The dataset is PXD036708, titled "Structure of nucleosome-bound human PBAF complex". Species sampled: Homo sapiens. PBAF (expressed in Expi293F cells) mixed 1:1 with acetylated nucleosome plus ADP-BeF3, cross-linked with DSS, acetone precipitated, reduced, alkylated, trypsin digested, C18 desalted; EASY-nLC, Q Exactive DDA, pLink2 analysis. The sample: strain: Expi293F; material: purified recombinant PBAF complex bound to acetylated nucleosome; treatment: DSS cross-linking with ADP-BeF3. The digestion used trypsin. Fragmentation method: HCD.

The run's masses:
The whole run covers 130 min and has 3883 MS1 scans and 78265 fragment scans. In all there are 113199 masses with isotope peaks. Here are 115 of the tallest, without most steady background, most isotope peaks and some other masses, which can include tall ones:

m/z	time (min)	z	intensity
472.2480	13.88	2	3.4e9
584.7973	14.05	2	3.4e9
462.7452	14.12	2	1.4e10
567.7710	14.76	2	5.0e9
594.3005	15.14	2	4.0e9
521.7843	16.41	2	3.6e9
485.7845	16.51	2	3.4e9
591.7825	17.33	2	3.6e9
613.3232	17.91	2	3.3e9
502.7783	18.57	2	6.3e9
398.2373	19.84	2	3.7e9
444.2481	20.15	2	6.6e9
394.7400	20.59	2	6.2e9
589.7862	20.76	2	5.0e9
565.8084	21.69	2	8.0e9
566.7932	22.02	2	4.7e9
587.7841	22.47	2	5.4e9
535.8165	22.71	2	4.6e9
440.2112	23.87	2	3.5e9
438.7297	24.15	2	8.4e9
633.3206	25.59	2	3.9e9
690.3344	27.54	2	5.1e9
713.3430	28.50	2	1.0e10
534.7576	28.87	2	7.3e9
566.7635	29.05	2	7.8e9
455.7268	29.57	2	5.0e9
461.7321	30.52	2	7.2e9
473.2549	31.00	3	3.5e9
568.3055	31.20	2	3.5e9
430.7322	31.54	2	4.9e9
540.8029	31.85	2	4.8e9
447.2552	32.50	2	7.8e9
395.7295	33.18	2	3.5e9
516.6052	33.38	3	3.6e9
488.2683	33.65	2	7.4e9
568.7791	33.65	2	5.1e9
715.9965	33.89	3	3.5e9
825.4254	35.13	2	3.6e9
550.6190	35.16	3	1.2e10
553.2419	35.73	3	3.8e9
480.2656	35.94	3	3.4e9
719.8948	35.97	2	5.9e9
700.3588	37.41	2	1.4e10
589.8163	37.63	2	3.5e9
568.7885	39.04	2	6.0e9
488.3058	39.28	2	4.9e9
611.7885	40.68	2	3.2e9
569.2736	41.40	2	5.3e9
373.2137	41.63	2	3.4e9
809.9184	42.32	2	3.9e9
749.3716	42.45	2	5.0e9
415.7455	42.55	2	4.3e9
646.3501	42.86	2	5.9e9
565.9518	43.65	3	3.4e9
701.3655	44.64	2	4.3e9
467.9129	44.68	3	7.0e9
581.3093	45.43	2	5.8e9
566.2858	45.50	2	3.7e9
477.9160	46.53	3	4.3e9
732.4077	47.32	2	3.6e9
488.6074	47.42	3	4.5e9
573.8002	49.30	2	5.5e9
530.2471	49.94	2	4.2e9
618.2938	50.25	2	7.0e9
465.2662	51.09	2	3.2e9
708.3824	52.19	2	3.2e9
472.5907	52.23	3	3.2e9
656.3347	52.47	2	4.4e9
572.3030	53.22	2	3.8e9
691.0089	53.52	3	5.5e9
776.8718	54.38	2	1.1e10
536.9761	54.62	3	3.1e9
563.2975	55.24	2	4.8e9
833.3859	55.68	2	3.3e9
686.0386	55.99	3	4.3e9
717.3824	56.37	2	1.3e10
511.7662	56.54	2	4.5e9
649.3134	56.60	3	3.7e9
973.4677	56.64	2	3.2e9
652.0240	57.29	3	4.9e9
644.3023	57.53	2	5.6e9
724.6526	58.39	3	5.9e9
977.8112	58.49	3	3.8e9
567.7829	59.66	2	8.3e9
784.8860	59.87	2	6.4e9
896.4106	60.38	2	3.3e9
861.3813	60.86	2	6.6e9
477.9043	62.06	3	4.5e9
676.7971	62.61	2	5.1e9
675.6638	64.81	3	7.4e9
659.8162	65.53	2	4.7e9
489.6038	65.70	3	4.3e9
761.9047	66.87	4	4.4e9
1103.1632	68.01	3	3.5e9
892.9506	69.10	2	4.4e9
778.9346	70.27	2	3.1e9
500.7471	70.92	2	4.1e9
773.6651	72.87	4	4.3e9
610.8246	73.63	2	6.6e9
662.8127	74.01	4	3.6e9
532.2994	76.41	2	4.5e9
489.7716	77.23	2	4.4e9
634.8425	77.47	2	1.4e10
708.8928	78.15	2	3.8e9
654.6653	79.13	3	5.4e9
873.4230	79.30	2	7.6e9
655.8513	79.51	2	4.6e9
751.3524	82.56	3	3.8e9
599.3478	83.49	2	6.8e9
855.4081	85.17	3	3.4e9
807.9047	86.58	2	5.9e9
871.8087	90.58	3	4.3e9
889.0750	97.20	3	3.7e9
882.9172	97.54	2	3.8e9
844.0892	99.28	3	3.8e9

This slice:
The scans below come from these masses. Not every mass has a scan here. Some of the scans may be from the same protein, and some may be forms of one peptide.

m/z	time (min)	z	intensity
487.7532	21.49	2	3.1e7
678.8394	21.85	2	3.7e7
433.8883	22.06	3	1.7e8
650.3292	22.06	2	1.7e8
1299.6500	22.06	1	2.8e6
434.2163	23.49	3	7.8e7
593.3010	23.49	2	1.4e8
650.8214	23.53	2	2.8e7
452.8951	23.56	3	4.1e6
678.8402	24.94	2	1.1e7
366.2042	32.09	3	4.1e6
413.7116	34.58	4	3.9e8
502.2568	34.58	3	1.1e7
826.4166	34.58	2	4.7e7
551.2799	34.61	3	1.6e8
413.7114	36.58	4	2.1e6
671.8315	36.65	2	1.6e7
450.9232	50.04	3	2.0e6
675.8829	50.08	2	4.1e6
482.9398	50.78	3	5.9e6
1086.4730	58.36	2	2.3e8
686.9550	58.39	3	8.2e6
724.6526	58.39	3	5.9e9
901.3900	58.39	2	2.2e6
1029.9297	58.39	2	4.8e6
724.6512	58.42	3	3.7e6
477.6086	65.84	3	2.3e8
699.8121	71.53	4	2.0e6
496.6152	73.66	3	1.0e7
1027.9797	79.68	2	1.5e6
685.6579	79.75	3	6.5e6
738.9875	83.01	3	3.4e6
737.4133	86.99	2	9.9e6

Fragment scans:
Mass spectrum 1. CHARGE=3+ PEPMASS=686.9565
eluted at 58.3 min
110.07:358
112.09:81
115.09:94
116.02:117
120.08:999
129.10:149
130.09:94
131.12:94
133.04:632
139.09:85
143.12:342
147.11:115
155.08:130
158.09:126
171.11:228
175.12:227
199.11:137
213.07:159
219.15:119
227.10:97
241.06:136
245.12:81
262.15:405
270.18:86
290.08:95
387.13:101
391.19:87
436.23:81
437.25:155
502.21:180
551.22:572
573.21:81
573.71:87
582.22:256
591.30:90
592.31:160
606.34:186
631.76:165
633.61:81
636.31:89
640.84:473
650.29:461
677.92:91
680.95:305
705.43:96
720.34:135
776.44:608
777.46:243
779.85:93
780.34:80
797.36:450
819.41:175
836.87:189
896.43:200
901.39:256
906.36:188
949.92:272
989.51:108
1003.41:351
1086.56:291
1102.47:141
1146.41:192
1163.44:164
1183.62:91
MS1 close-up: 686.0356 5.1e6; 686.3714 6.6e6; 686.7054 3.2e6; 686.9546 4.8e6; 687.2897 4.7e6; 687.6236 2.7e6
Peak identities:
120.08: immonium F
133.04: a1
551.22: y4
650.29: y5
797.36: y6
262.15: y2
680.95: prec-H2O+++
949.92: y15++
901.39: y14++
582.22: b9++
175.12: y1
896.43: y7
1146.41: b9-NH3
836.87: y13++
631.76: b10++
1163.44: b9
199.11: internal PE-CO
158.09: y1-NH3
387.13: b3
227.10: internal PE
290.08: internal C[Carbamidomethyl]E
779.85: y12++
573.71: b9-NH3++
391.19: y3
112.09: immonium R-NH3
245.12: y2-NH3
633.61: y15+++
Candidate sequences:
1) C[Carbamidomethyl]PENFRDEDVFVC[Carbamidomethyl]ESR - 0.99

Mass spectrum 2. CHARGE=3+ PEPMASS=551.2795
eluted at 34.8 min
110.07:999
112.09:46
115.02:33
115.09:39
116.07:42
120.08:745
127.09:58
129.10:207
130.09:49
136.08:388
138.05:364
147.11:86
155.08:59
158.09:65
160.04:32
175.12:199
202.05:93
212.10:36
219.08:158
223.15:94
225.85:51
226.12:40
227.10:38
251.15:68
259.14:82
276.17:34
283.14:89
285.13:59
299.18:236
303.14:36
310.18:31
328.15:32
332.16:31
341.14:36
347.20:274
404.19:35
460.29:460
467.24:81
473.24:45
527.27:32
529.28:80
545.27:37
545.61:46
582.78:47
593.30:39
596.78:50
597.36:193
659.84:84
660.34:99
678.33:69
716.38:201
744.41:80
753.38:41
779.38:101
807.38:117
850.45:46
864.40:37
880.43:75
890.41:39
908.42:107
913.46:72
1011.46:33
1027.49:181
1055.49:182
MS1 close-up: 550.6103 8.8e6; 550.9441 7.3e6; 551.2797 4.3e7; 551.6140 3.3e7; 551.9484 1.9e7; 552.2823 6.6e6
Peak identities:
110.07: immonium H
120.08: immonium F
460.29: y4
136.08: immonium Y
347.20: y3
299.18: y5++
175.12: y1
1055.49: b8
1027.49: a8
807.38: b6
908.42: b7
779.38: a6
223.15: internal HL-CO
283.14: a2
259.14: y2-NH3
467.24: b3
744.41: y6
880.43: a7
678.33: b5
251.15: internal HL
158.09: y1-NH3
285.13: internal FH
596.78: b9++
112.09: immonium R-NH3
545.61: prec-NH3+++
890.41: b7-H2O
593.30: y10++
341.14: internal PNE
212.10: internal PN
404.19: b6++
276.17: y2
Candidate sequences:
1) FYRPNETFHLATR - 0.99

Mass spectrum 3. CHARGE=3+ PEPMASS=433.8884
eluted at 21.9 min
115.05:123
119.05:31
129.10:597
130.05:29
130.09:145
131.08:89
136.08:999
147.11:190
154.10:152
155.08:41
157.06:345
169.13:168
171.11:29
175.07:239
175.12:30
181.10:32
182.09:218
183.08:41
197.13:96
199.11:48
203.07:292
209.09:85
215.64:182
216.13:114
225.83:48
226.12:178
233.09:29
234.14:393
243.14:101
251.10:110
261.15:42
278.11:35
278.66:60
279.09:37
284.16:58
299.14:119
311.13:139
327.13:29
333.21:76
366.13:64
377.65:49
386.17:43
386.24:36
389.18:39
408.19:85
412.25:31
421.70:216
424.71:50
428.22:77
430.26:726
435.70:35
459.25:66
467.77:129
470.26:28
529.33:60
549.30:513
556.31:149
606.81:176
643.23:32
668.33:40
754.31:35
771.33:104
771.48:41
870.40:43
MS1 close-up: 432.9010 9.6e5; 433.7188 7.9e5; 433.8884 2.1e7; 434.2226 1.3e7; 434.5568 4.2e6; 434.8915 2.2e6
Peak identities:
136.08: immonium Y
430.26: y4
129.10: y1-H2O
549.30: y9++
234.14: y2
203.07: b2
175.07: a2
147.11: y1
215.64: y4++
606.81: y10++
169.13: internal VP-CO
130.09: y1-NH3
467.77: y8++
299.14: internal YY-CO
216.13: y2-H2O
771.33: b6
243.14: internal NK
197.13: internal VP
428.22: prec-NH3+++
333.21: y3
459.25: y8-NH3++
366.13: b3
529.33: y5
284.16: internal PVS
377.65: b6-NH3++
870.40: b7
386.17: b6++
386.24: y7++
435.70: b7++
278.11: internal YN
643.23: b5
412.25: y4-H2O
327.13: internal YY
Candidate sequences:
1) SDYYNKVPVSK - 0.99

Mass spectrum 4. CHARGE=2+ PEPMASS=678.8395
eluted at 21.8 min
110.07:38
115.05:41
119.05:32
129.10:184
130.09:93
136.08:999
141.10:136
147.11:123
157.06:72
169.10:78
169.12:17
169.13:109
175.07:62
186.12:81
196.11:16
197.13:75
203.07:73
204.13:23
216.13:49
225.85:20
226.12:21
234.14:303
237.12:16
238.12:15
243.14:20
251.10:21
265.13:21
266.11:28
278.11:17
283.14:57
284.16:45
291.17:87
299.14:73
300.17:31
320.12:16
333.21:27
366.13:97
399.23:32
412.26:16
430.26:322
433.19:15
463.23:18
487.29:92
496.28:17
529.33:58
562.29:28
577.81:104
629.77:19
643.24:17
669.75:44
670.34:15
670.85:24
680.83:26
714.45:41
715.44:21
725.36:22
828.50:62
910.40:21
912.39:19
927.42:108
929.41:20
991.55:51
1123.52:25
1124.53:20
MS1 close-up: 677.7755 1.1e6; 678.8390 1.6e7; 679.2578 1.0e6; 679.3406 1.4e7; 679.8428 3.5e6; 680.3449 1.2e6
Compared with scan 3, the neutral mass is about 57.02 Da heavier. Recurring here: scan 3's b2, b3, b5, y1, y2, y3, y4 and y5. Shifted by that mass, divided by the ion's charge: that scan's b7 to 927.42, y8++ to 496.28, y9++ to 577.81.
Peak identities:
136.08: immonium Y
430.26: y4
234.14: y2
129.10: y1-H2O
147.11: y1
169.13: internal VP-CO
927.42: b7
577.81: y9++
366.13: b3
130.09: y1-NH3
197.13: internal VP
203.07: b2
828.50: y7
175.07: a2
529.33: y5
991.55: y8
216.13: y2-H2O
284.16: internal PVS
714.45: y6
399.23: internal NK[Carbamidomethyl]V
300.17: internal NK[Carbamidomethyl]
562.29: internal YNK[Carbamidomethyl]V
333.21: y3
670.85: prec-NH3++ isotope
910.40: b7-NH3
463.23: internal YNK[Carbamidomethyl]
643.24: b5
496.28: y8++
278.11: internal YN
412.26: y4-H2O
670.34: prec-NH3++
Candidate sequences:
1) SDYYNK[Carbamidomethyl]VPVSK - 0.90

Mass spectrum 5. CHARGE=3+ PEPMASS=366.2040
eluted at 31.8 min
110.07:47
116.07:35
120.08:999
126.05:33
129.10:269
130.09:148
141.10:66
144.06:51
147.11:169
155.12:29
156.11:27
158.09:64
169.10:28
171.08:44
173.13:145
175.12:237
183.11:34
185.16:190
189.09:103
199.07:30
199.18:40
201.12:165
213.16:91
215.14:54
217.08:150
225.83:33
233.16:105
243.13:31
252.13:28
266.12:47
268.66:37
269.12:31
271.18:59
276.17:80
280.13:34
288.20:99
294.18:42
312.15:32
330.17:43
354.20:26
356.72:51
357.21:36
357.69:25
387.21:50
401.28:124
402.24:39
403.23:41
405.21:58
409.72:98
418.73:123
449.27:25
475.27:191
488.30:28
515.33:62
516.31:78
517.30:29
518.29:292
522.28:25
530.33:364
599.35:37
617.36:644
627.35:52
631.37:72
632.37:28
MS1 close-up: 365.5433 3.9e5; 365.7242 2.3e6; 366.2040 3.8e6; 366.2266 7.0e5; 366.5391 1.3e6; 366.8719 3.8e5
Peak identities:
120.08: immonium F
129.10: y1-H2O
475.27: y7++
147.11: y1
130.09: y1-NH3
418.73: y6++
233.16: a2
409.72: y6-H2O++
294.18: y2
354.20: y5++
Candidate sequences:
1) FLEK[Carbamidomethyl]EVFK - 0.60
2) FLE[Carbamidomethyl]KEVFK - 0.05
3) FLEKE[Carbamidomethyl]VFK - 0.05
The site of the modification is ambiguous.

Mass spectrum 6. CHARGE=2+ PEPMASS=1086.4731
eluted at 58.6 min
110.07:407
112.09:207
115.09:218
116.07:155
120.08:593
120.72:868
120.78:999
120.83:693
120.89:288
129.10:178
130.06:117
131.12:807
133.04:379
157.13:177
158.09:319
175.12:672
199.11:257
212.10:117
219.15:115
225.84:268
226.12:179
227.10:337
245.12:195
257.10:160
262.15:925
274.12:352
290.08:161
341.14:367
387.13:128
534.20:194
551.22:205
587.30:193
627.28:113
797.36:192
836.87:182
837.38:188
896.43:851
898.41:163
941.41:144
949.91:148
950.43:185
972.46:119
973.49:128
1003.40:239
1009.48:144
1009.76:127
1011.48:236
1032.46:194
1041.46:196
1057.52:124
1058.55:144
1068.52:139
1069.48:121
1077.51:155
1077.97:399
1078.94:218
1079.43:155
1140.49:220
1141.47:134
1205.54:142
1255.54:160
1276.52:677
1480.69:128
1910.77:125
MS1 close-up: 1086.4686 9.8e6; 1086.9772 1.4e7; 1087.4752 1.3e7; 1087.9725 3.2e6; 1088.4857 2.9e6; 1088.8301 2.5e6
Compared with scan 1, this peptide measures about 113.08 Da heavier. Recurring here: that scan's y1, y2, y4, y6, y7, y13++ and y15++. Moved by the same mass: that scan's b9 to 1276.52 (b10 here).
Peak identities:
262.15: y2
896.43: y7
1276.52: b10
175.12: y1
120.08: immonium F
1077.97: prec-NH3++
133.04: immonium C(cam)
341.14: internal PEN
274.12: b2
158.09: y1-NH3
1140.49: y9
112.09: immonium R-NH3
551.22: y4
245.12: y2-NH3
1032.46: b8
534.20: y4-NH3
797.36: y6
836.87: y13++
1255.54: y10
949.91: y15++
941.41: y15-NH3++
387.13: internal C[Carbamidomethyl]PE
1910.77: b15
Candidate sequences:
1) LC[Carbamidomethyl]PENFRDEDVFVC[Carbamidomethyl]ESR - 0.99

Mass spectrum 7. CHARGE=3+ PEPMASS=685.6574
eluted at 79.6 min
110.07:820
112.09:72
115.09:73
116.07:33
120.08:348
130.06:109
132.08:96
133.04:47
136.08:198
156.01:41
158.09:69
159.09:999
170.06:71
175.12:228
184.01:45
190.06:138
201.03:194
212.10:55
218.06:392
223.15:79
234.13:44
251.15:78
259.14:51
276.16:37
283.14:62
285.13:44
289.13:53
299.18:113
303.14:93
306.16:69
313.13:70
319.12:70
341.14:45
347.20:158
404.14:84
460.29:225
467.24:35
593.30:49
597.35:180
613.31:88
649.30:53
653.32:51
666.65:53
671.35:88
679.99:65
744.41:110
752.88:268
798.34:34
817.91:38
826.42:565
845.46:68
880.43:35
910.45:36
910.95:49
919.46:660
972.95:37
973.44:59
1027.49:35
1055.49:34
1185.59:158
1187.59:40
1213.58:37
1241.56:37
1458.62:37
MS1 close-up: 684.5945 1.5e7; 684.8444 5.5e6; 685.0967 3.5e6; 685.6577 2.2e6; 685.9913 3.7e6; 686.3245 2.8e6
Against scan 2, the neutral mass is about 403.13 Da heavier. Recurring here: that scan's y1, y2, y3, y4, y5++, y6 and y10++. Shifted by that mass, divided by the ion's charge: scan 2's b8 to 1458.62 (b11 here), b9++ to 798.34 (b12++ here).
Peak identities:
159.09: immonium W
110.07: immonium H
919.46: y14++
826.42: y13++
218.06: b2
120.08: immonium F
752.88: y12++
175.12: y1
460.29: y4
136.08: immonium Y
597.35: y5
347.20: y3
1185.59: y10
190.06: a2
299.18: y5++
744.41: y6
613.31: y14+++
671.35: y11++
404.14: b3
223.15: internal HL-CO
251.15: internal HL
112.09: immonium R-NH3
158.09: y1-NH3
845.46: y7
679.99: prec-NH3+++
212.10: internal PN
666.65: y15+++
259.14: y2-NH3
653.32: internal WFYR
593.30: y10++
910.95: y14-NH3++
133.04: immonium C(cam)
341.14: internal PNE
285.13: internal FH
817.91: y13-NH3++
276.16: y2
1458.62: b11
910.45: y14-H2O++
467.24: internal FYR
798.34: b12++
Candidate sequences:
1) GC[Carbamidomethyl]WFYRPNETFHLATR - 0.99

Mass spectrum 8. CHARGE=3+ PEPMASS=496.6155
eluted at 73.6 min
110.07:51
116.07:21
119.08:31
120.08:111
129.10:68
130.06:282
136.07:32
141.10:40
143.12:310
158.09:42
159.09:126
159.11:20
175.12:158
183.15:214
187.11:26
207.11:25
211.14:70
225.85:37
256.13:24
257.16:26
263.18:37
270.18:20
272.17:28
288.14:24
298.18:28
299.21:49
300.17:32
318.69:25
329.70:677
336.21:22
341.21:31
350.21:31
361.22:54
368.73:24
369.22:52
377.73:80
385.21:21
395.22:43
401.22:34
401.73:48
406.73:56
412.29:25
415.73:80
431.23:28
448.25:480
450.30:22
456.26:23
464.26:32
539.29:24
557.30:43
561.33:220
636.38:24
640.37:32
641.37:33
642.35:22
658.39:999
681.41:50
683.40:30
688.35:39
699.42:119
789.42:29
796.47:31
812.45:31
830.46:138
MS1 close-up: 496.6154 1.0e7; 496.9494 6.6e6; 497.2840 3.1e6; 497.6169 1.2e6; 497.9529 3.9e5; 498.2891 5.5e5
Peak identities:
658.39: y6
329.70: y6++
448.25: y4
143.12: a1
561.33: y5
183.15: internal PI-CO
175.12: y1
830.46: b6
159.09: immonium W
699.42: b5
415.73: b6++
211.14: internal PI
406.73: b6-H2O++
361.22: y3
681.41: b5-H2O
299.21: b2
395.22: y7++
158.09: y1-NH3
141.10: b2-H2O++
401.22: internal LWT
640.37: y6-H2O
300.17: internal LW
464.26: b7++
350.21: b5++
341.21: b5-H2O++
812.45: b6-H2O
789.42: y7
298.18: internal PIS
272.17: internal LW-CO
431.23: y4-NH3
187.11: internal SV
257.16: y2-NH3
412.29: b3
288.14: internal WT
159.11: internal SV-CO
Candidate sequences:
1) [Carbamidomethyl]-IKLWTMPISSVR - 0.40
2) IK[Carbamidomethyl]LWTMPISSVR - 0.35
The site of the modification is ambiguous.

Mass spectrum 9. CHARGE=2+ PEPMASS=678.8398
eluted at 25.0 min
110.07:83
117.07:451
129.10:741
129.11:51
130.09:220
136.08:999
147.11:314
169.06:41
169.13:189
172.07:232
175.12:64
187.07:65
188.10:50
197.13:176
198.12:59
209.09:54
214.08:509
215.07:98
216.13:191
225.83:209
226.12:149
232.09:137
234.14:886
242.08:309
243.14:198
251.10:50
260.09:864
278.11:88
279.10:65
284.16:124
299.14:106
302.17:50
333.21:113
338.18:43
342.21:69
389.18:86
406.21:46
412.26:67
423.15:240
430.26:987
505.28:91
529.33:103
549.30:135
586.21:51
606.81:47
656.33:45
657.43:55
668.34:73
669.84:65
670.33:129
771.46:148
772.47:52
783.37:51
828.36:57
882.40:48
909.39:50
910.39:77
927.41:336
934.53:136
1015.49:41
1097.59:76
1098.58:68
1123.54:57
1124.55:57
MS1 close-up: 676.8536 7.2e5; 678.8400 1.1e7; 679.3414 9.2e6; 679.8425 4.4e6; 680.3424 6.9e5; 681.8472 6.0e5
Same precursor as scan 4, but 3 min later. A modification may sit on another residue here, which would move the fragments between the two sites. The peaks in common include scan 4's b7, y1, y2, y3, y4 and y5.
Peak identities:
136.08: immonium Y
430.26: y4
234.14: y2
260.09: b2
129.10: y1-H2O
117.07: a1
927.41: b7
147.11: y1
242.08: b2-H2O
423.15: b3
130.09: y1-NH3
243.14: internal NK
216.13: y2-H2O
169.13: internal VP-CO
197.13: internal VP
232.09: a2
934.53: y8
549.30: y9++
670.33: prec-NH3++
284.16: internal PVS
333.21: y3
529.33: y5
505.28: internal YNKV
278.11: internal YN
910.39: b7-NH3
1097.59: y9
342.21: internal NKV
412.26: y4-H2O
669.84: prec-H2O++
279.10: internal DY
1123.54: b9
657.43: y6
586.21: b4
251.10: internal DY-CO
606.81: y10++
406.21: internal YNK
Candidate sequences:
1) [Carbamidomethyl]-SDYYNKVPVSK - 0.85

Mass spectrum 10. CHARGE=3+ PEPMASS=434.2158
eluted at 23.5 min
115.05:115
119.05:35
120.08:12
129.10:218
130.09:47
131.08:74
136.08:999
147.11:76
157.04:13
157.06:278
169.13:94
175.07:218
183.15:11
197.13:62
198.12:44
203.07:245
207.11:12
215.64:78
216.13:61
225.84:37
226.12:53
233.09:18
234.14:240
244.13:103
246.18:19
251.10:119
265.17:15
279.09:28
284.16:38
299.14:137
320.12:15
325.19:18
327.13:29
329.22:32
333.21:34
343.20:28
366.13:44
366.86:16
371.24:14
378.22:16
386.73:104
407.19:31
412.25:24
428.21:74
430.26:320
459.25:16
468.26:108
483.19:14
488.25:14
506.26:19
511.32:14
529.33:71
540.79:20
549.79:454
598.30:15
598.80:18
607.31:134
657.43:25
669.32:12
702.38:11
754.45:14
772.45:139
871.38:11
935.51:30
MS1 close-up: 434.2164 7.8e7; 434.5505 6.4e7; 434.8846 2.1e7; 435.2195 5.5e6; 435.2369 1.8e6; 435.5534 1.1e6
Relative to scan 3, the neutral mass is about 0.98 Da heavier. The peaks in common include that scan's b2, b3, y1, y2, y3, y4, y4++ and y5. Moved by the same mass, divided by the ion's charge: that scan's b7 to 871.38, y7++ to 386.73, y8++ to 468.26, y9++ to 549.79, y10++ to 607.31.
Peak identities:
136.08: immonium Y
549.79: y9++
430.26: y4
203.07: b2
234.14: y2
129.10: y1-H2O
175.07: a2
772.45: y7
299.14: internal YY-CO
607.31: y10++
251.10: internal DY-CO
468.26: y8++
386.73: y7++
244.13: internal N[Deamidated]K
169.13: internal VP-CO
215.64: y4++
147.11: y1
428.21: prec-H2O+++
529.33: y5
197.13: internal VP
216.13: y2-H2O
130.09: y1-NH3
366.13: b3
284.16: internal PVS
333.21: y3
329.22: y6++
935.51: y8
327.13: internal YY
343.20: internal N[Deamidated]KV
279.09: internal DY
657.43: y6
412.25: y4-H2O
540.79: y9-H2O++
506.26: internal YN[Deamidated]KV
598.80: y10-H2O++ isotope
378.22: y7-NH3++
366.86: y9+++
459.25: y8-H2O++
598.30: y10-H2O++
265.17: y5++
511.32: y5-H2O
871.38: b7
Candidate sequences:
1) SDYYN[Deamidated]KVPVSK - 0.99

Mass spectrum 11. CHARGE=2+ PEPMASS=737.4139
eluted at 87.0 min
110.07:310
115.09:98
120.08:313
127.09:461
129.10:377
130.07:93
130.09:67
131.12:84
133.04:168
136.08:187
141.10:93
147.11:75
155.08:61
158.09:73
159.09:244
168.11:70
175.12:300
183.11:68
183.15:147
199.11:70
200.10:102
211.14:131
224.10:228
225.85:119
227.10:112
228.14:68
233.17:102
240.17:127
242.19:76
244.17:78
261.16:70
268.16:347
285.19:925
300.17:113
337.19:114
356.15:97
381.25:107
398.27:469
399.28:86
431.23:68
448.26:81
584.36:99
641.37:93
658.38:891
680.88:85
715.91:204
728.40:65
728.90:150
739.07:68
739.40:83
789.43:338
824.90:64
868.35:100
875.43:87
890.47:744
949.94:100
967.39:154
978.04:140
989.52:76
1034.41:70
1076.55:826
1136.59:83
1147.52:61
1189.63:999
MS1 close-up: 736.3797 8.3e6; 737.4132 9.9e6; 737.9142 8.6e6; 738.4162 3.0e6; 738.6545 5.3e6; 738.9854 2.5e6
Peak identities:
1189.63: y10
285.19: b2
658.38: y6
1076.55: y9
890.47: y8
398.27: b3
129.10: a1
268.16: b2-NH3
789.43: y7
175.12: y1
159.09: immonium W
728.90: prec-NH3++
183.15: internal PI-CO
211.14: internal PI
300.17: internal LW
381.25: b3-NH3
584.36: b4
242.19: internal KL
158.09: y1-NH3
431.23: y4-NH3
728.40: prec-H2O++
Candidate sequences:
1) [Carbamyl]-IKLWTMPISSVR - 0.45
2) IK[Carbamyl]LWTMPISSVR - 0.40
The site of the modification is ambiguous.

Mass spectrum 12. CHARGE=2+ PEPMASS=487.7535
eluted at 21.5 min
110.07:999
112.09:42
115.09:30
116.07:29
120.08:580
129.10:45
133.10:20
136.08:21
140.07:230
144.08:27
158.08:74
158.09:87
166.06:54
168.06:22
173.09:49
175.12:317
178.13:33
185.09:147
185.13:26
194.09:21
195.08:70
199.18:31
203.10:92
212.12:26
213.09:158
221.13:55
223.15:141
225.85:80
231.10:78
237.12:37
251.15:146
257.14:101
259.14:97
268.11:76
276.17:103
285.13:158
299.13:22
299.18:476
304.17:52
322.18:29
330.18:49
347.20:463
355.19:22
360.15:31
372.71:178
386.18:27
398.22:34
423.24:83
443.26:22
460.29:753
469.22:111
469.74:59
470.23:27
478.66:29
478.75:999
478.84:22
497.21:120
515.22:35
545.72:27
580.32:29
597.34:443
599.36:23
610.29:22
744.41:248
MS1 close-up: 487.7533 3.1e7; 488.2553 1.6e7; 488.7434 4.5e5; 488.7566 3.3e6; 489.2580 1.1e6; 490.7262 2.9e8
Relative to scan 2, this peptide measures about 677.32 Da lighter. Shared peaks include that scan's y1, y2, y3, y4, y5++ and y6. Shifted by that mass: that scan's b7 to 231.10 (b2 here).
Peak identities:
110.07: immonium H
478.75: prec-H2O++
460.29: y4
120.08: immonium F
299.18: y5++
347.20: y3
597.34: y5
175.12: y1
744.41: y6
372.71: y6++
213.09: b2-H2O
285.13: internal FH
251.15: internal HL
223.15: internal HL-CO
497.21: b4-H2O
276.17: y2
257.14: internal FH-CO
259.14: y2-NH3
203.10: a2
423.24: y7++
231.10: b2
173.09: internal AT
330.18: y3-NH3
112.09: immonium R-NH3
515.22: b4
398.22: internal FHL
360.15: b3-H2O
580.32: y5-NH3
322.18: internal HLA
386.18: internal TFH
185.13: internal LA
443.26: y4-NH3
610.29: b5-H2O
Candidate sequences:
1) ETFHLATR - 0.99

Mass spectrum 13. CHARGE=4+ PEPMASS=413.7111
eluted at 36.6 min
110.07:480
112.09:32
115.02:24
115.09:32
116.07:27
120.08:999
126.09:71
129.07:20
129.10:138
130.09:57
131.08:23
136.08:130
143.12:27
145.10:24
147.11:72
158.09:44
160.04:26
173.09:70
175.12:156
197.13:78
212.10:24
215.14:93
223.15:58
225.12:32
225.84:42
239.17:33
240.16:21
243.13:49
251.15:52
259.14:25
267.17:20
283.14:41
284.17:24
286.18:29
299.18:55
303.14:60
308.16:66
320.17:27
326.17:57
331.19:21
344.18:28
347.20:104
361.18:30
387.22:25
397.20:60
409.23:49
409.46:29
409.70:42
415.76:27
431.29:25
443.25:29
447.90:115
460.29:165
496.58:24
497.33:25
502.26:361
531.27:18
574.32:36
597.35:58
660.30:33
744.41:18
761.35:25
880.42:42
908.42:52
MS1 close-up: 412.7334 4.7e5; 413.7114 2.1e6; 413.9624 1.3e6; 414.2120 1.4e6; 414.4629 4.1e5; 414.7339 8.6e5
Same neutral mass as scan 2, in a different charge state, but 2 min later. Recurring here: that scan's b7, y1, y3, y4, y5++ and y6.
Peak identities:
120.08: immonium F
110.07: immonium H
502.26: y12+++
460.29: y4
175.12: y1
136.08: immonium Y
447.90: y11+++
347.20: y3
173.09: internal AT
597.35: y5
223.15: internal HL-CO
299.18: y5++
251.15: internal HL
908.42: b7
158.09: y1-NH3
880.42: a7
283.14: a2
112.09: immonium R-NH3
409.46: prec-NH3++++
443.25: y4-NH3
286.18: internal LAT
320.17: internal YR
259.14: y2-NH3
145.10: internal AT-CO
212.10: internal PN
531.27: internal YRPN
744.41: y6
Candidate sequences:
1) FYRPNETFHLATR - 0.99

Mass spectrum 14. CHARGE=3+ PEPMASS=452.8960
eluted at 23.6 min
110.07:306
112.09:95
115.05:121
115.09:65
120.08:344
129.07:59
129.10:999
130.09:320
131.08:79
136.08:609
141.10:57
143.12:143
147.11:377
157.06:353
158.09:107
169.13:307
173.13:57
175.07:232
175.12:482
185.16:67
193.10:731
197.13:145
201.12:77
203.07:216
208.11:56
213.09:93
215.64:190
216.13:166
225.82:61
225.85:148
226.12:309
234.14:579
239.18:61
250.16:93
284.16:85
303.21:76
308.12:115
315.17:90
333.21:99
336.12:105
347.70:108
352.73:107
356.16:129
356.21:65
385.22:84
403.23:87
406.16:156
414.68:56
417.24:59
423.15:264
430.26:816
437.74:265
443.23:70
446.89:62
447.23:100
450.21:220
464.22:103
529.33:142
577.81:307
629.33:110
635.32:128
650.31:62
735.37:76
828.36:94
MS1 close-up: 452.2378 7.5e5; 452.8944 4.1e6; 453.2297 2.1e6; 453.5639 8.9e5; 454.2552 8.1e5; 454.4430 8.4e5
The same neutral mass as scan 9, in a different charge state. A modification may sit on another residue here, which would move the fragments between the two sites. Recurring here: that scan's y1, y2, y3, y4 and y5.
Peak identities:
129.10: y1-H2O
430.26: y4
136.08: immonium Y
234.14: y2
147.11: y1
130.09: y1-NH3
577.81: y9++
175.07: a2
203.07: b2
215.64: y4++
216.13: y2-H2O
406.16: b6-NH3++
529.33: y5
635.32: y10++
464.22: b7++
333.21: y3
284.16: internal PVS
446.89: prec-H2O+++
414.68: b6++
Candidate sequences:
1) SDYYNK[Carbamidomethyl]VPVSK - 0.55

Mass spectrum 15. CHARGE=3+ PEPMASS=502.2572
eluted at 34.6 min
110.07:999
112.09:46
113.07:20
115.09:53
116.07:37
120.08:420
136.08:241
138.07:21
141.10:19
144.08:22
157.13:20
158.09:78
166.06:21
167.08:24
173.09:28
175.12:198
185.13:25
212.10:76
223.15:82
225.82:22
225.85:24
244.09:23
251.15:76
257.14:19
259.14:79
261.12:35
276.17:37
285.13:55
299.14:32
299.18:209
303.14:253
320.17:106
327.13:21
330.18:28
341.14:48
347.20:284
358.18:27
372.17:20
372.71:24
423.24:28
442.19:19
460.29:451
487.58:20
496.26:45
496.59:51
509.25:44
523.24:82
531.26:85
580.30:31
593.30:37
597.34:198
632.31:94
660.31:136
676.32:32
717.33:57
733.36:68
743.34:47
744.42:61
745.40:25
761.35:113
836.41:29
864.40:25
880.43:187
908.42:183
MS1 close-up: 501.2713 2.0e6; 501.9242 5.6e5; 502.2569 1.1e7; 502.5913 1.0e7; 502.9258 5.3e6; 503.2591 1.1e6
Relative to scan 13, the neutral mass is about 147.07 Da lighter. Shared peaks include that scan's y1, y3, y4, y5, y5++ and y6. Shifted by that mass: scan 13's b7 to 761.35 (b6 here).
Peak identities:
110.07: immonium H
460.29: y4
120.08: immonium F
347.20: y3
303.14: b2-NH3
136.08: immonium Y
299.18: y5++
597.34: y5
175.12: y1
880.43: a7
908.42: b7
660.31: b5
761.35: b6
320.17: b2
632.31: a5
531.26: b4
523.24: b8++
223.15: internal HL-CO
259.14: y2-NH3
158.09: y1-NH3
251.15: internal HL
212.10: internal PN
733.36: a6
744.42: y6
285.13: internal FH
496.59: prec-NH3+++
341.14: internal PNE
743.34: b6-H2O
112.09: immonium R-NH3
496.26: prec-H2O+++
593.30: y10++
276.17: y2
423.24: y7++
330.18: y3-NH3
173.09: internal AT
185.13: internal LA
372.71: y6++
244.09: internal NE
372.17: b6-H2O++
157.13: internal LA-CO
257.14: internal FH-CO
442.19: internal PNET
Candidate sequences:
1) YRPNETFHLATR - 0.99

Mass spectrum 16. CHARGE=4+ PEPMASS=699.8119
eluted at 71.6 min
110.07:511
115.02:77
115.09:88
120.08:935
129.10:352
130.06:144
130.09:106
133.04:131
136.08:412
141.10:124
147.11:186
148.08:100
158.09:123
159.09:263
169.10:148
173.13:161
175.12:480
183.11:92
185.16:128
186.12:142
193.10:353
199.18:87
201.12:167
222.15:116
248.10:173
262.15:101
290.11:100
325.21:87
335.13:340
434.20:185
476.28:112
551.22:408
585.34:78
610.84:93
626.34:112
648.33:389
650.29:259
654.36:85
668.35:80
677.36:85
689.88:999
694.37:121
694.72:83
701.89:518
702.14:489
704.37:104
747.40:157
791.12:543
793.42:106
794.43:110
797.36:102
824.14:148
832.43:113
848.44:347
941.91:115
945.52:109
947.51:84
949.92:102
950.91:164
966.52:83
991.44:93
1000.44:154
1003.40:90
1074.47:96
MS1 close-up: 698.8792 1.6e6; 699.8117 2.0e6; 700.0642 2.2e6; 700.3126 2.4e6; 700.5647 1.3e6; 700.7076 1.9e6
Peak identities:
120.08: immonium F
175.12: y1
136.08: immonium Y
551.22: y4
650.29: y5
950.91: b14++
1000.44: b15++
133.04: immonium C(cam)
158.09: y1-NH3
941.91: b14-H2O++
797.36: y6
949.92: y15++
262.15: y2
991.44: b15-H2O++
Candidate sequences:
1) [Carbamidomethyl]-EYFKLC[Carbamidomethyl]PENFRDEDVFVC[Carbamidomethyl]ESR - 0.20
2) EYFK[Carbamidomethyl]LC[Carbamidomethyl]PENFRDEDVFVC[Carbamidomethyl]ESR - 0.15
The site of the modification is ambiguous.

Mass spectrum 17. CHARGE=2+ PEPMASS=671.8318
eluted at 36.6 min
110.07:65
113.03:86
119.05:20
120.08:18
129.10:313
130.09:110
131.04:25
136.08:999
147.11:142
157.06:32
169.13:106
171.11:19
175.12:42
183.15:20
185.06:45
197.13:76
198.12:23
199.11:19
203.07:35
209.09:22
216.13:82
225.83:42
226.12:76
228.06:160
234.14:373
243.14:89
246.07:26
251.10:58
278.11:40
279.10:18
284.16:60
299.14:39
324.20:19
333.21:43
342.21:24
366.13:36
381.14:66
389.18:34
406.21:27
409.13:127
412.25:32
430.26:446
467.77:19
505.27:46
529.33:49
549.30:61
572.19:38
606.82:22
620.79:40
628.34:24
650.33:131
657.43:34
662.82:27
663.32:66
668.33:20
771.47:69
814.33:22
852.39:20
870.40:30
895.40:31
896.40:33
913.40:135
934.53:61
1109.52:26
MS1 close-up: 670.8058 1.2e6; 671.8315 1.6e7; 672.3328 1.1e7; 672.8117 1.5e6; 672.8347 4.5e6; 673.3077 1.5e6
Against scan 4, this peptide measures about 14.02 Da lighter. Recurring here: scan 4's y1, y2, y3, y4 and y5. Shifted by that mass: that scan's b7 to 913.40.
Peak identities:
136.08: immonium Y
430.26: y4
234.14: y2
129.10: y1-H2O
228.06: b2-H2O
147.11: y1
913.40: b7
409.13: b3
130.09: y1-NH3
169.13: internal VP-CO
243.14: internal NK
216.13: y2-H2O
197.13: internal VP
771.47: y7
663.32: prec-NH3++
381.14: a3
549.30: y9++
934.53: y8
284.16: internal PVS
251.10: internal DY-CO
529.33: y5
505.27: internal YNKV
333.21: y3
278.11: internal YN
572.19: b4
657.43: y6
896.40: b7-H2O isotope
412.25: y4-H2O
895.40: b7-H2O
406.21: internal YNK
662.82: prec-H2O++
1109.52: b9
246.07: b2
131.04: b1
342.21: internal NKV
606.82: y10++
814.33: b6
467.77: y8++
279.10: internal DY
Candidate sequences:
1) [Carbamyl]-SDYYNKVPVSK - 0.90

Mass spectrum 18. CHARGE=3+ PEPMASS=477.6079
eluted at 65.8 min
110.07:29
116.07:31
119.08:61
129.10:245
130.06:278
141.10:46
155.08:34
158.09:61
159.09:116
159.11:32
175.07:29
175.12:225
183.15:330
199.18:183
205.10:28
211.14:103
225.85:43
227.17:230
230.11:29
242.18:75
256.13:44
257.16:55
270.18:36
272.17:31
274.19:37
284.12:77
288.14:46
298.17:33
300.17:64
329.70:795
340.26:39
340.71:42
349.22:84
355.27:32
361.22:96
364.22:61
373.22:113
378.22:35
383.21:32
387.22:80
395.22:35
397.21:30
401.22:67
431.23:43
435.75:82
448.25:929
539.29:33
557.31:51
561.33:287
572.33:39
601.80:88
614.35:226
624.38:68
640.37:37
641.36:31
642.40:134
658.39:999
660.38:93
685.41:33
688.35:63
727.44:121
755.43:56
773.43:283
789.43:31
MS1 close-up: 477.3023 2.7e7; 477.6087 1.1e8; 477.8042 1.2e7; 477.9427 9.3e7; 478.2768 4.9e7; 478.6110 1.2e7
Peak identities:
658.39: y6
448.25: y4
329.70: y6++
183.15: internal PI-CO
561.33: y5
773.43: b6
175.12: y1
642.40: b5
159.09: immonium W
211.14: internal PI
361.22: y3
435.75: b7++
387.22: b6++
242.18: b2
624.38: b5-H2O
401.22: internal LWT
300.17: internal LW
158.09: y1-NH3
755.43: b6-H2O
257.16: y2-NH3
288.14: internal WT
431.23: y4-NH3
640.37: y6-H2O
274.19: y2
378.22: b6-H2O++
395.22: y7++
298.17: internal PIS
355.27: b3
383.21: internal LWT-H2O
641.36: y6-NH3
789.43: y7
272.17: internal LW-CO
175.07: internal SS
Candidate sequences:
1) IKLWTMPISSVR - 0.98

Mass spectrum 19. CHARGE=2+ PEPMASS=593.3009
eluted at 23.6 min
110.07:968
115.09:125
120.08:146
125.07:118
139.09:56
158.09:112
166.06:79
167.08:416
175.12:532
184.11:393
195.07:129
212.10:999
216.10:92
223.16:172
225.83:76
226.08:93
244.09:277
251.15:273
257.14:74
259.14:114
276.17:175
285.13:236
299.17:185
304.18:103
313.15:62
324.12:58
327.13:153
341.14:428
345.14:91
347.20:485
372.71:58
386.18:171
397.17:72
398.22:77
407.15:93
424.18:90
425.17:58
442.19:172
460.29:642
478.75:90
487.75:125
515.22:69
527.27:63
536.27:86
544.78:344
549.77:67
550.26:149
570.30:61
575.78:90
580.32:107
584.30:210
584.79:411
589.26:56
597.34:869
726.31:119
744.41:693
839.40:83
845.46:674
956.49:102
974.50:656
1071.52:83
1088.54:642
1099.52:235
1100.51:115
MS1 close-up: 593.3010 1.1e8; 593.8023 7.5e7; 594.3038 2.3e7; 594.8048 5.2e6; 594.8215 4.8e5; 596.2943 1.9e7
Against scan 12, the neutral mass is about 211.09 Da heavier. Shared peaks include scan 12's y1, y2, y3, y4, y5, y5++, y6 and y6++. Shifted by that mass: that scan's b2 to 442.19 (b4 here), b4 to 726.31 (b6 here).
Peak identities:
212.10: b2
110.07: immonium H
597.34: y5
744.41: y6
845.46: y7
974.50: y8
1088.54: y9
460.29: y4
175.12: y1
347.20: y3
341.14: b3
584.79: prec-NH3++
184.11: a2
544.78: y9++
244.09: internal NE
251.15: internal HL
285.13: internal FH
584.30: prec-H2O++
299.17: y5++
276.17: y2
223.16: internal HL-CO
442.19: b4
386.18: internal TFH
327.13: internal NET-H2O
120.08: immonium F
195.07: b2-NH3
487.75: y8++
726.31: b6
259.14: y2-NH3
158.09: y1-NH3
580.32: y5-NH3
956.49: y8-H2O
226.08: internal NE-H2O
216.10: internal NE-CO
345.14: internal NET
478.75: y8-H2O++
424.18: b4-H2O
536.27: y9-NH3++
1071.52: y9-NH3
839.40: b7
398.22: internal FHL
257.14: internal FH-CO
515.22: internal ETFH
313.15: a3
324.12: b3-NH3
372.71: y6++
589.26: b5
Candidate sequences:
1) PNETFHLATR - 0.99

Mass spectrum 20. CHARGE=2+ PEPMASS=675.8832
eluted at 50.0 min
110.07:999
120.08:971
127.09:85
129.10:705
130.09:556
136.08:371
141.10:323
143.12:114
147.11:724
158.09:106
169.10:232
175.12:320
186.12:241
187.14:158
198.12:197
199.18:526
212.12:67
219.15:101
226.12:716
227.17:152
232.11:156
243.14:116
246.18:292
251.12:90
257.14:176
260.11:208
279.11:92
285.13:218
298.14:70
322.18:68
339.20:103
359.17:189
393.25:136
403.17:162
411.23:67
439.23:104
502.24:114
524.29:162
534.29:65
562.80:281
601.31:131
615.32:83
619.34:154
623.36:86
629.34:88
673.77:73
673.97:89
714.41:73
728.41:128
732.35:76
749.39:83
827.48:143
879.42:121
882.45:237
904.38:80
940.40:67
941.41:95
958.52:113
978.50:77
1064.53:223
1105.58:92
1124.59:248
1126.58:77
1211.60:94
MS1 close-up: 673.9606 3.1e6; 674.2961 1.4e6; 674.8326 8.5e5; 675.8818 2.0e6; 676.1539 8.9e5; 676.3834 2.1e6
Peak identities:
120.08: immonium F
147.11: y1
129.10: y1-H2O
130.09: y1-NH3
199.18: a2
246.18: y2
562.80: y9++
1124.59: y9
882.45: y7
359.17: internal C[Carbamidomethyl]VV
524.29: y4
403.17: internal GK[Carbamidomethyl]C[Carbamidomethyl]
619.34: y10++
227.17: b2
827.48: b7
393.25: y3
728.41: b6
502.24: internal GK[Carbamidomethyl]C[Carbamidomethyl]V
958.52: b8
1105.58: b9
629.34: b5
623.36: y5
534.29: y8++
Candidate sequences:
1) ILGK[Carbamidomethyl]C[Carbamidomethyl]VVMFVK - 0.90

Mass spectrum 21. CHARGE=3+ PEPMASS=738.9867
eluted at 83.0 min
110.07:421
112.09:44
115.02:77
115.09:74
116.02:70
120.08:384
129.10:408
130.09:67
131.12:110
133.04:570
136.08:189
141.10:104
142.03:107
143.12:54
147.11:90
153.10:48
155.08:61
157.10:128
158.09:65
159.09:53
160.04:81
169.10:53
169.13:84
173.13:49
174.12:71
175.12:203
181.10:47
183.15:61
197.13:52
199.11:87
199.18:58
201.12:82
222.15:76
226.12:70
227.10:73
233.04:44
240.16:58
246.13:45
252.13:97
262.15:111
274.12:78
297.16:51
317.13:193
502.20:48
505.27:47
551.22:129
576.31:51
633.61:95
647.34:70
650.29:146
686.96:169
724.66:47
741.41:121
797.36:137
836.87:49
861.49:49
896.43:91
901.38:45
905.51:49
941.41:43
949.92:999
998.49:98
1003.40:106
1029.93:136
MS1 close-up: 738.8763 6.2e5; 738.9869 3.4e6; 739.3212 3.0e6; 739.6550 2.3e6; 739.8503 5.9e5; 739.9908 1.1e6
Against scan 6, this peptide measures about 43.01 Da heavier. The peaks in common include that scan's y1, y2, y4, y6, y7, y13++ and y15++. Moved by the same mass: scan 6's b2 to 317.13.
Peak identities:
949.92: y15++
133.04: immonium C(cam)
129.10: a1
120.08: immonium F
175.12: y1
317.13: b2
686.96: y16+++
650.29: y5
797.36: y6
1029.93: y16++
551.22: y4
157.10: b1
262.15: y2
633.61: y15+++
896.43: y7
199.11: internal PE-CO
227.10: internal PE
158.09: y1-NH3
836.87: y13++
112.09: immonium R-NH3
941.41: y15-NH3++
Candidate sequences:
1) [Carbamyl]-LC[Carbamidomethyl]PENFRDEDVFVC[Carbamidomethyl]ESR - 0.90

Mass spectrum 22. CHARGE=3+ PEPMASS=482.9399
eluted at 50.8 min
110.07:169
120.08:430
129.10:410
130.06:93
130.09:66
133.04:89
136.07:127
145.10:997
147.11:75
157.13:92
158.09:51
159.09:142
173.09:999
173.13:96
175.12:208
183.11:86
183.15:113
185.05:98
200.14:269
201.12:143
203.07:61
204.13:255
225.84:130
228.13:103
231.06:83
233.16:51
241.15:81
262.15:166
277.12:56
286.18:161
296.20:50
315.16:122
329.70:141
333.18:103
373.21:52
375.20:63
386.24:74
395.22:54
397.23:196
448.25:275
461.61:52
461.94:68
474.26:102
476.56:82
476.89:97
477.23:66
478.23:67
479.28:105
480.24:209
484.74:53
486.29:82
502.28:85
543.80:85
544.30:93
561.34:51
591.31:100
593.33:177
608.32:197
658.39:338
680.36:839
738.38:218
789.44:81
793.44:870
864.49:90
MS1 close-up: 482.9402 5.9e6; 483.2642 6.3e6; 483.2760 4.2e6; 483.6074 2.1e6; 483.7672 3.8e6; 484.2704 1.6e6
Relative to scan 18, this peptide measures about 16.00 Da heavier. The peaks in common include that scan's y1, y4, y5, y6 and y6++. Shifted by that mass, divided by the ion's charge: scan 18's b6 to 789.44, b6++ to 395.22.
Peak identities:
658.39: y6
448.25: y4
175.12: y1
159.09: immonium W
329.70: y6++
544.30: y5-NH3
543.80: b9++
789.44: b6
461.94: prec-CH4SO+++ isotope
395.22: b6++
461.61: prec-CH4SO+++
561.34: y5
158.09: y1-NH3
Candidate sequences:
1) IKLWTM[Oxidation]PISSVR - 0.90
Probable co-eluting peptide: TAISLFEGK, 2+, precursor 483.26. Ions: y1 147.11, b2 173.09, y2 204.13, b3 286.18, y3 333.18, b4 373.21, y4 480.24, b5 486.29, y5 593.33, y6 680.36, y7 793.44

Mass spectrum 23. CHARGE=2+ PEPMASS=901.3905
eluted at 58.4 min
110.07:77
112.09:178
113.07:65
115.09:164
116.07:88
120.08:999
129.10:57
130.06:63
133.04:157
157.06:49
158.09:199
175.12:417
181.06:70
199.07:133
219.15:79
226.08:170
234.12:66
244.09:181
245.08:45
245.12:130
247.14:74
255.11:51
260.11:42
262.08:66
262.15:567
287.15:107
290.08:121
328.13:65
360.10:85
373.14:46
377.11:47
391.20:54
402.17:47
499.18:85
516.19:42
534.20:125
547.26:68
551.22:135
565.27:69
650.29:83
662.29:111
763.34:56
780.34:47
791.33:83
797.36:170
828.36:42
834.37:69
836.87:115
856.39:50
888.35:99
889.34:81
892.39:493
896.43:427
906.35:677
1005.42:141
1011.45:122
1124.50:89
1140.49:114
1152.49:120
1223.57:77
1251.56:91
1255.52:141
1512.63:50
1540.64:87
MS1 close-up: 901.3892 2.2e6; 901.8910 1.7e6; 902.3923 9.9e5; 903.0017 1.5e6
Relative to scan 1, this peptide measures about 257.08 Da lighter. The two peak together, so the shorter may have broken off the longer in the ion source. Shared peaks include scan 1's y1, y2, y4, y5, y6, y7 and y13++. Shifted by that mass: scan 1's b9 to 906.35 (b7 here).
Peak identities:
120.08: immonium F
906.35: b7
262.15: y2
892.39: prec-H2O++
896.43: y7
175.12: y1
158.09: y1-NH3
244.09: b2
112.09: immonium R-NH3
797.36: y6
226.08: b2-H2O
133.04: immonium C(cam)
1005.42: b8
1255.52: y10
551.22: y4
245.12: y2-NH3
534.20: y4-NH3
1011.45: y8
290.08: internal C[Carbamidomethyl]E
1152.49: b9
836.87: y13++
1140.49: y9
662.29: b5
888.35: b7-H2O
1251.56: b10
1124.50: a9
1540.64: b12
360.10: internal DED
650.29: y5
791.33: b6
889.34: b7-NH3
219.15: internal VF-CO
1223.57: a10
247.14: internal VF
547.26: b4
262.08: internal C[Carbamidomethyl]E-CO
763.34: a6
1512.63: a12
377.11: internal C[Carbamidomethyl]ES
245.08: internal DE
260.11: internal VC[Carbamidomethyl]
828.36: y13-NH3++
Candidate sequences:
1) ENFRDEDVFVC[Carbamidomethyl]ESR - 0.99

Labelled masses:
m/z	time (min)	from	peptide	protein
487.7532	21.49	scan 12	ETFHLATR	PBRM1
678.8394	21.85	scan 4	SDYYNK[Carbamidomethyl]VPVSK	PBRM1
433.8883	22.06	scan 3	SDYYNKVPVSK	PBRM1
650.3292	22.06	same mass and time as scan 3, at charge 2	SDYYNKVPVSK	PBRM1
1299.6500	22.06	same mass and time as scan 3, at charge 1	SDYYNKVPVSK	PBRM1
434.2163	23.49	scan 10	SDYYN[Deamidated]KVPVSK	PBRM1
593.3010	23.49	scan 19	PNETFHLATR	PBRM1
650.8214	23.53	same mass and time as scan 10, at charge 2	SDYYN[Deamidated]KVPVSK	PBRM1
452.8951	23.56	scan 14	SDYYNK[Carbamidomethyl]VPVSK (uncertain)	PBRM1, if the peptide is right
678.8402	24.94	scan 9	[Carbamidomethyl]-SDYYNKVPVSK	PBRM1
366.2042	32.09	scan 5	FLEK[Carbamidomethyl]EVFK (uncertain)	PBRM1, if the peptide is right
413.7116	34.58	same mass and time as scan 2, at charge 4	FYRPNETFHLATR	PBRM1
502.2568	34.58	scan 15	YRPNETFHLATR	PBRM1
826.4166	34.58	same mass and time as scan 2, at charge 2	FYRPNETFHLATR	PBRM1
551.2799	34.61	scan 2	FYRPNETFHLATR	PBRM1
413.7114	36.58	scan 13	FYRPNETFHLATR	PBRM1
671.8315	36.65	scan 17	[Carbamyl]-SDYYNKVPVSK	PBRM1
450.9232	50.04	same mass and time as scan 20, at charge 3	ILGK[Carbamidomethyl]C[Carbamidomethyl]VVMFVK	PBRM1
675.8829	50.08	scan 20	ILGK[Carbamidomethyl]C[Carbamidomethyl]VVMFVK	PBRM1
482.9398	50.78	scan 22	IKLWTM[Oxidation]PISSVR	PBRM1
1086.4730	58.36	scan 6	LC[Carbamidomethyl]PENFRDEDVFVC[Carbamidomethyl]ESR	PBRM1
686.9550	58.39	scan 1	C[Carbamidomethyl]PENFRDEDVFVC[Carbamidomethyl]ESR	PBRM1
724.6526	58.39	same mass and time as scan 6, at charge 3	LC[Carbamidomethyl]PENFRDEDVFVC[Carbamidomethyl]ESR	PBRM1
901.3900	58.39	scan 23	ENFRDEDVFVC[Carbamidomethyl]ESR	PBRM1
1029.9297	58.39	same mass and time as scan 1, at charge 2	C[Carbamidomethyl]PENFRDEDVFVC[Carbamidomethyl]ESR	PBRM1
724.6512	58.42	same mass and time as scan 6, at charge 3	LC[Carbamidomethyl]PENFRDEDVFVC[Carbamidomethyl]ESR	PBRM1
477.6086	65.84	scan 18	IKLWTMPISSVR	PBRM1
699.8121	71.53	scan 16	[Carbamidomethyl]-EYFKLC[Carbamidomethyl]PENFRDEDVFVC[Carbamidomethyl]ESR (only a guess)	PBRM1, if the peptide is right
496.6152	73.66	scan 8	[Carbamidomethyl]-IKLWTMPISSVR (only a guess)	PBRM1, if the peptide is right
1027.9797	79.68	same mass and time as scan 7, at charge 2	GC[Carbamidomethyl]WFYRPNETFHLATR	PBRM1
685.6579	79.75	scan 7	GC[Carbamidomethyl]WFYRPNETFHLATR	PBRM1
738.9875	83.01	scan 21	[Carbamyl]-LC[Carbamidomethyl]PENFRDEDVFVC[Carbamidomethyl]ESR	PBRM1
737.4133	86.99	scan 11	[Carbamyl]-IKLWTMPISSVR (site uncertain)	PBRM1

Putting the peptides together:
- Scans 1, 2, 3, 4, 6, 7, 9, 10, 11, 12, 13, 15, 17, 18, 19, 20, 21, 22 and 23: 11 peptides of Protein polybromo-1 (PBRM1, Q86U86). These scans cover residues 995-1010, 1020-1041, 1046-1062 and 1073-1084 of its 1689 residues. Scans 5, 8, 14 and 16 may belong here too.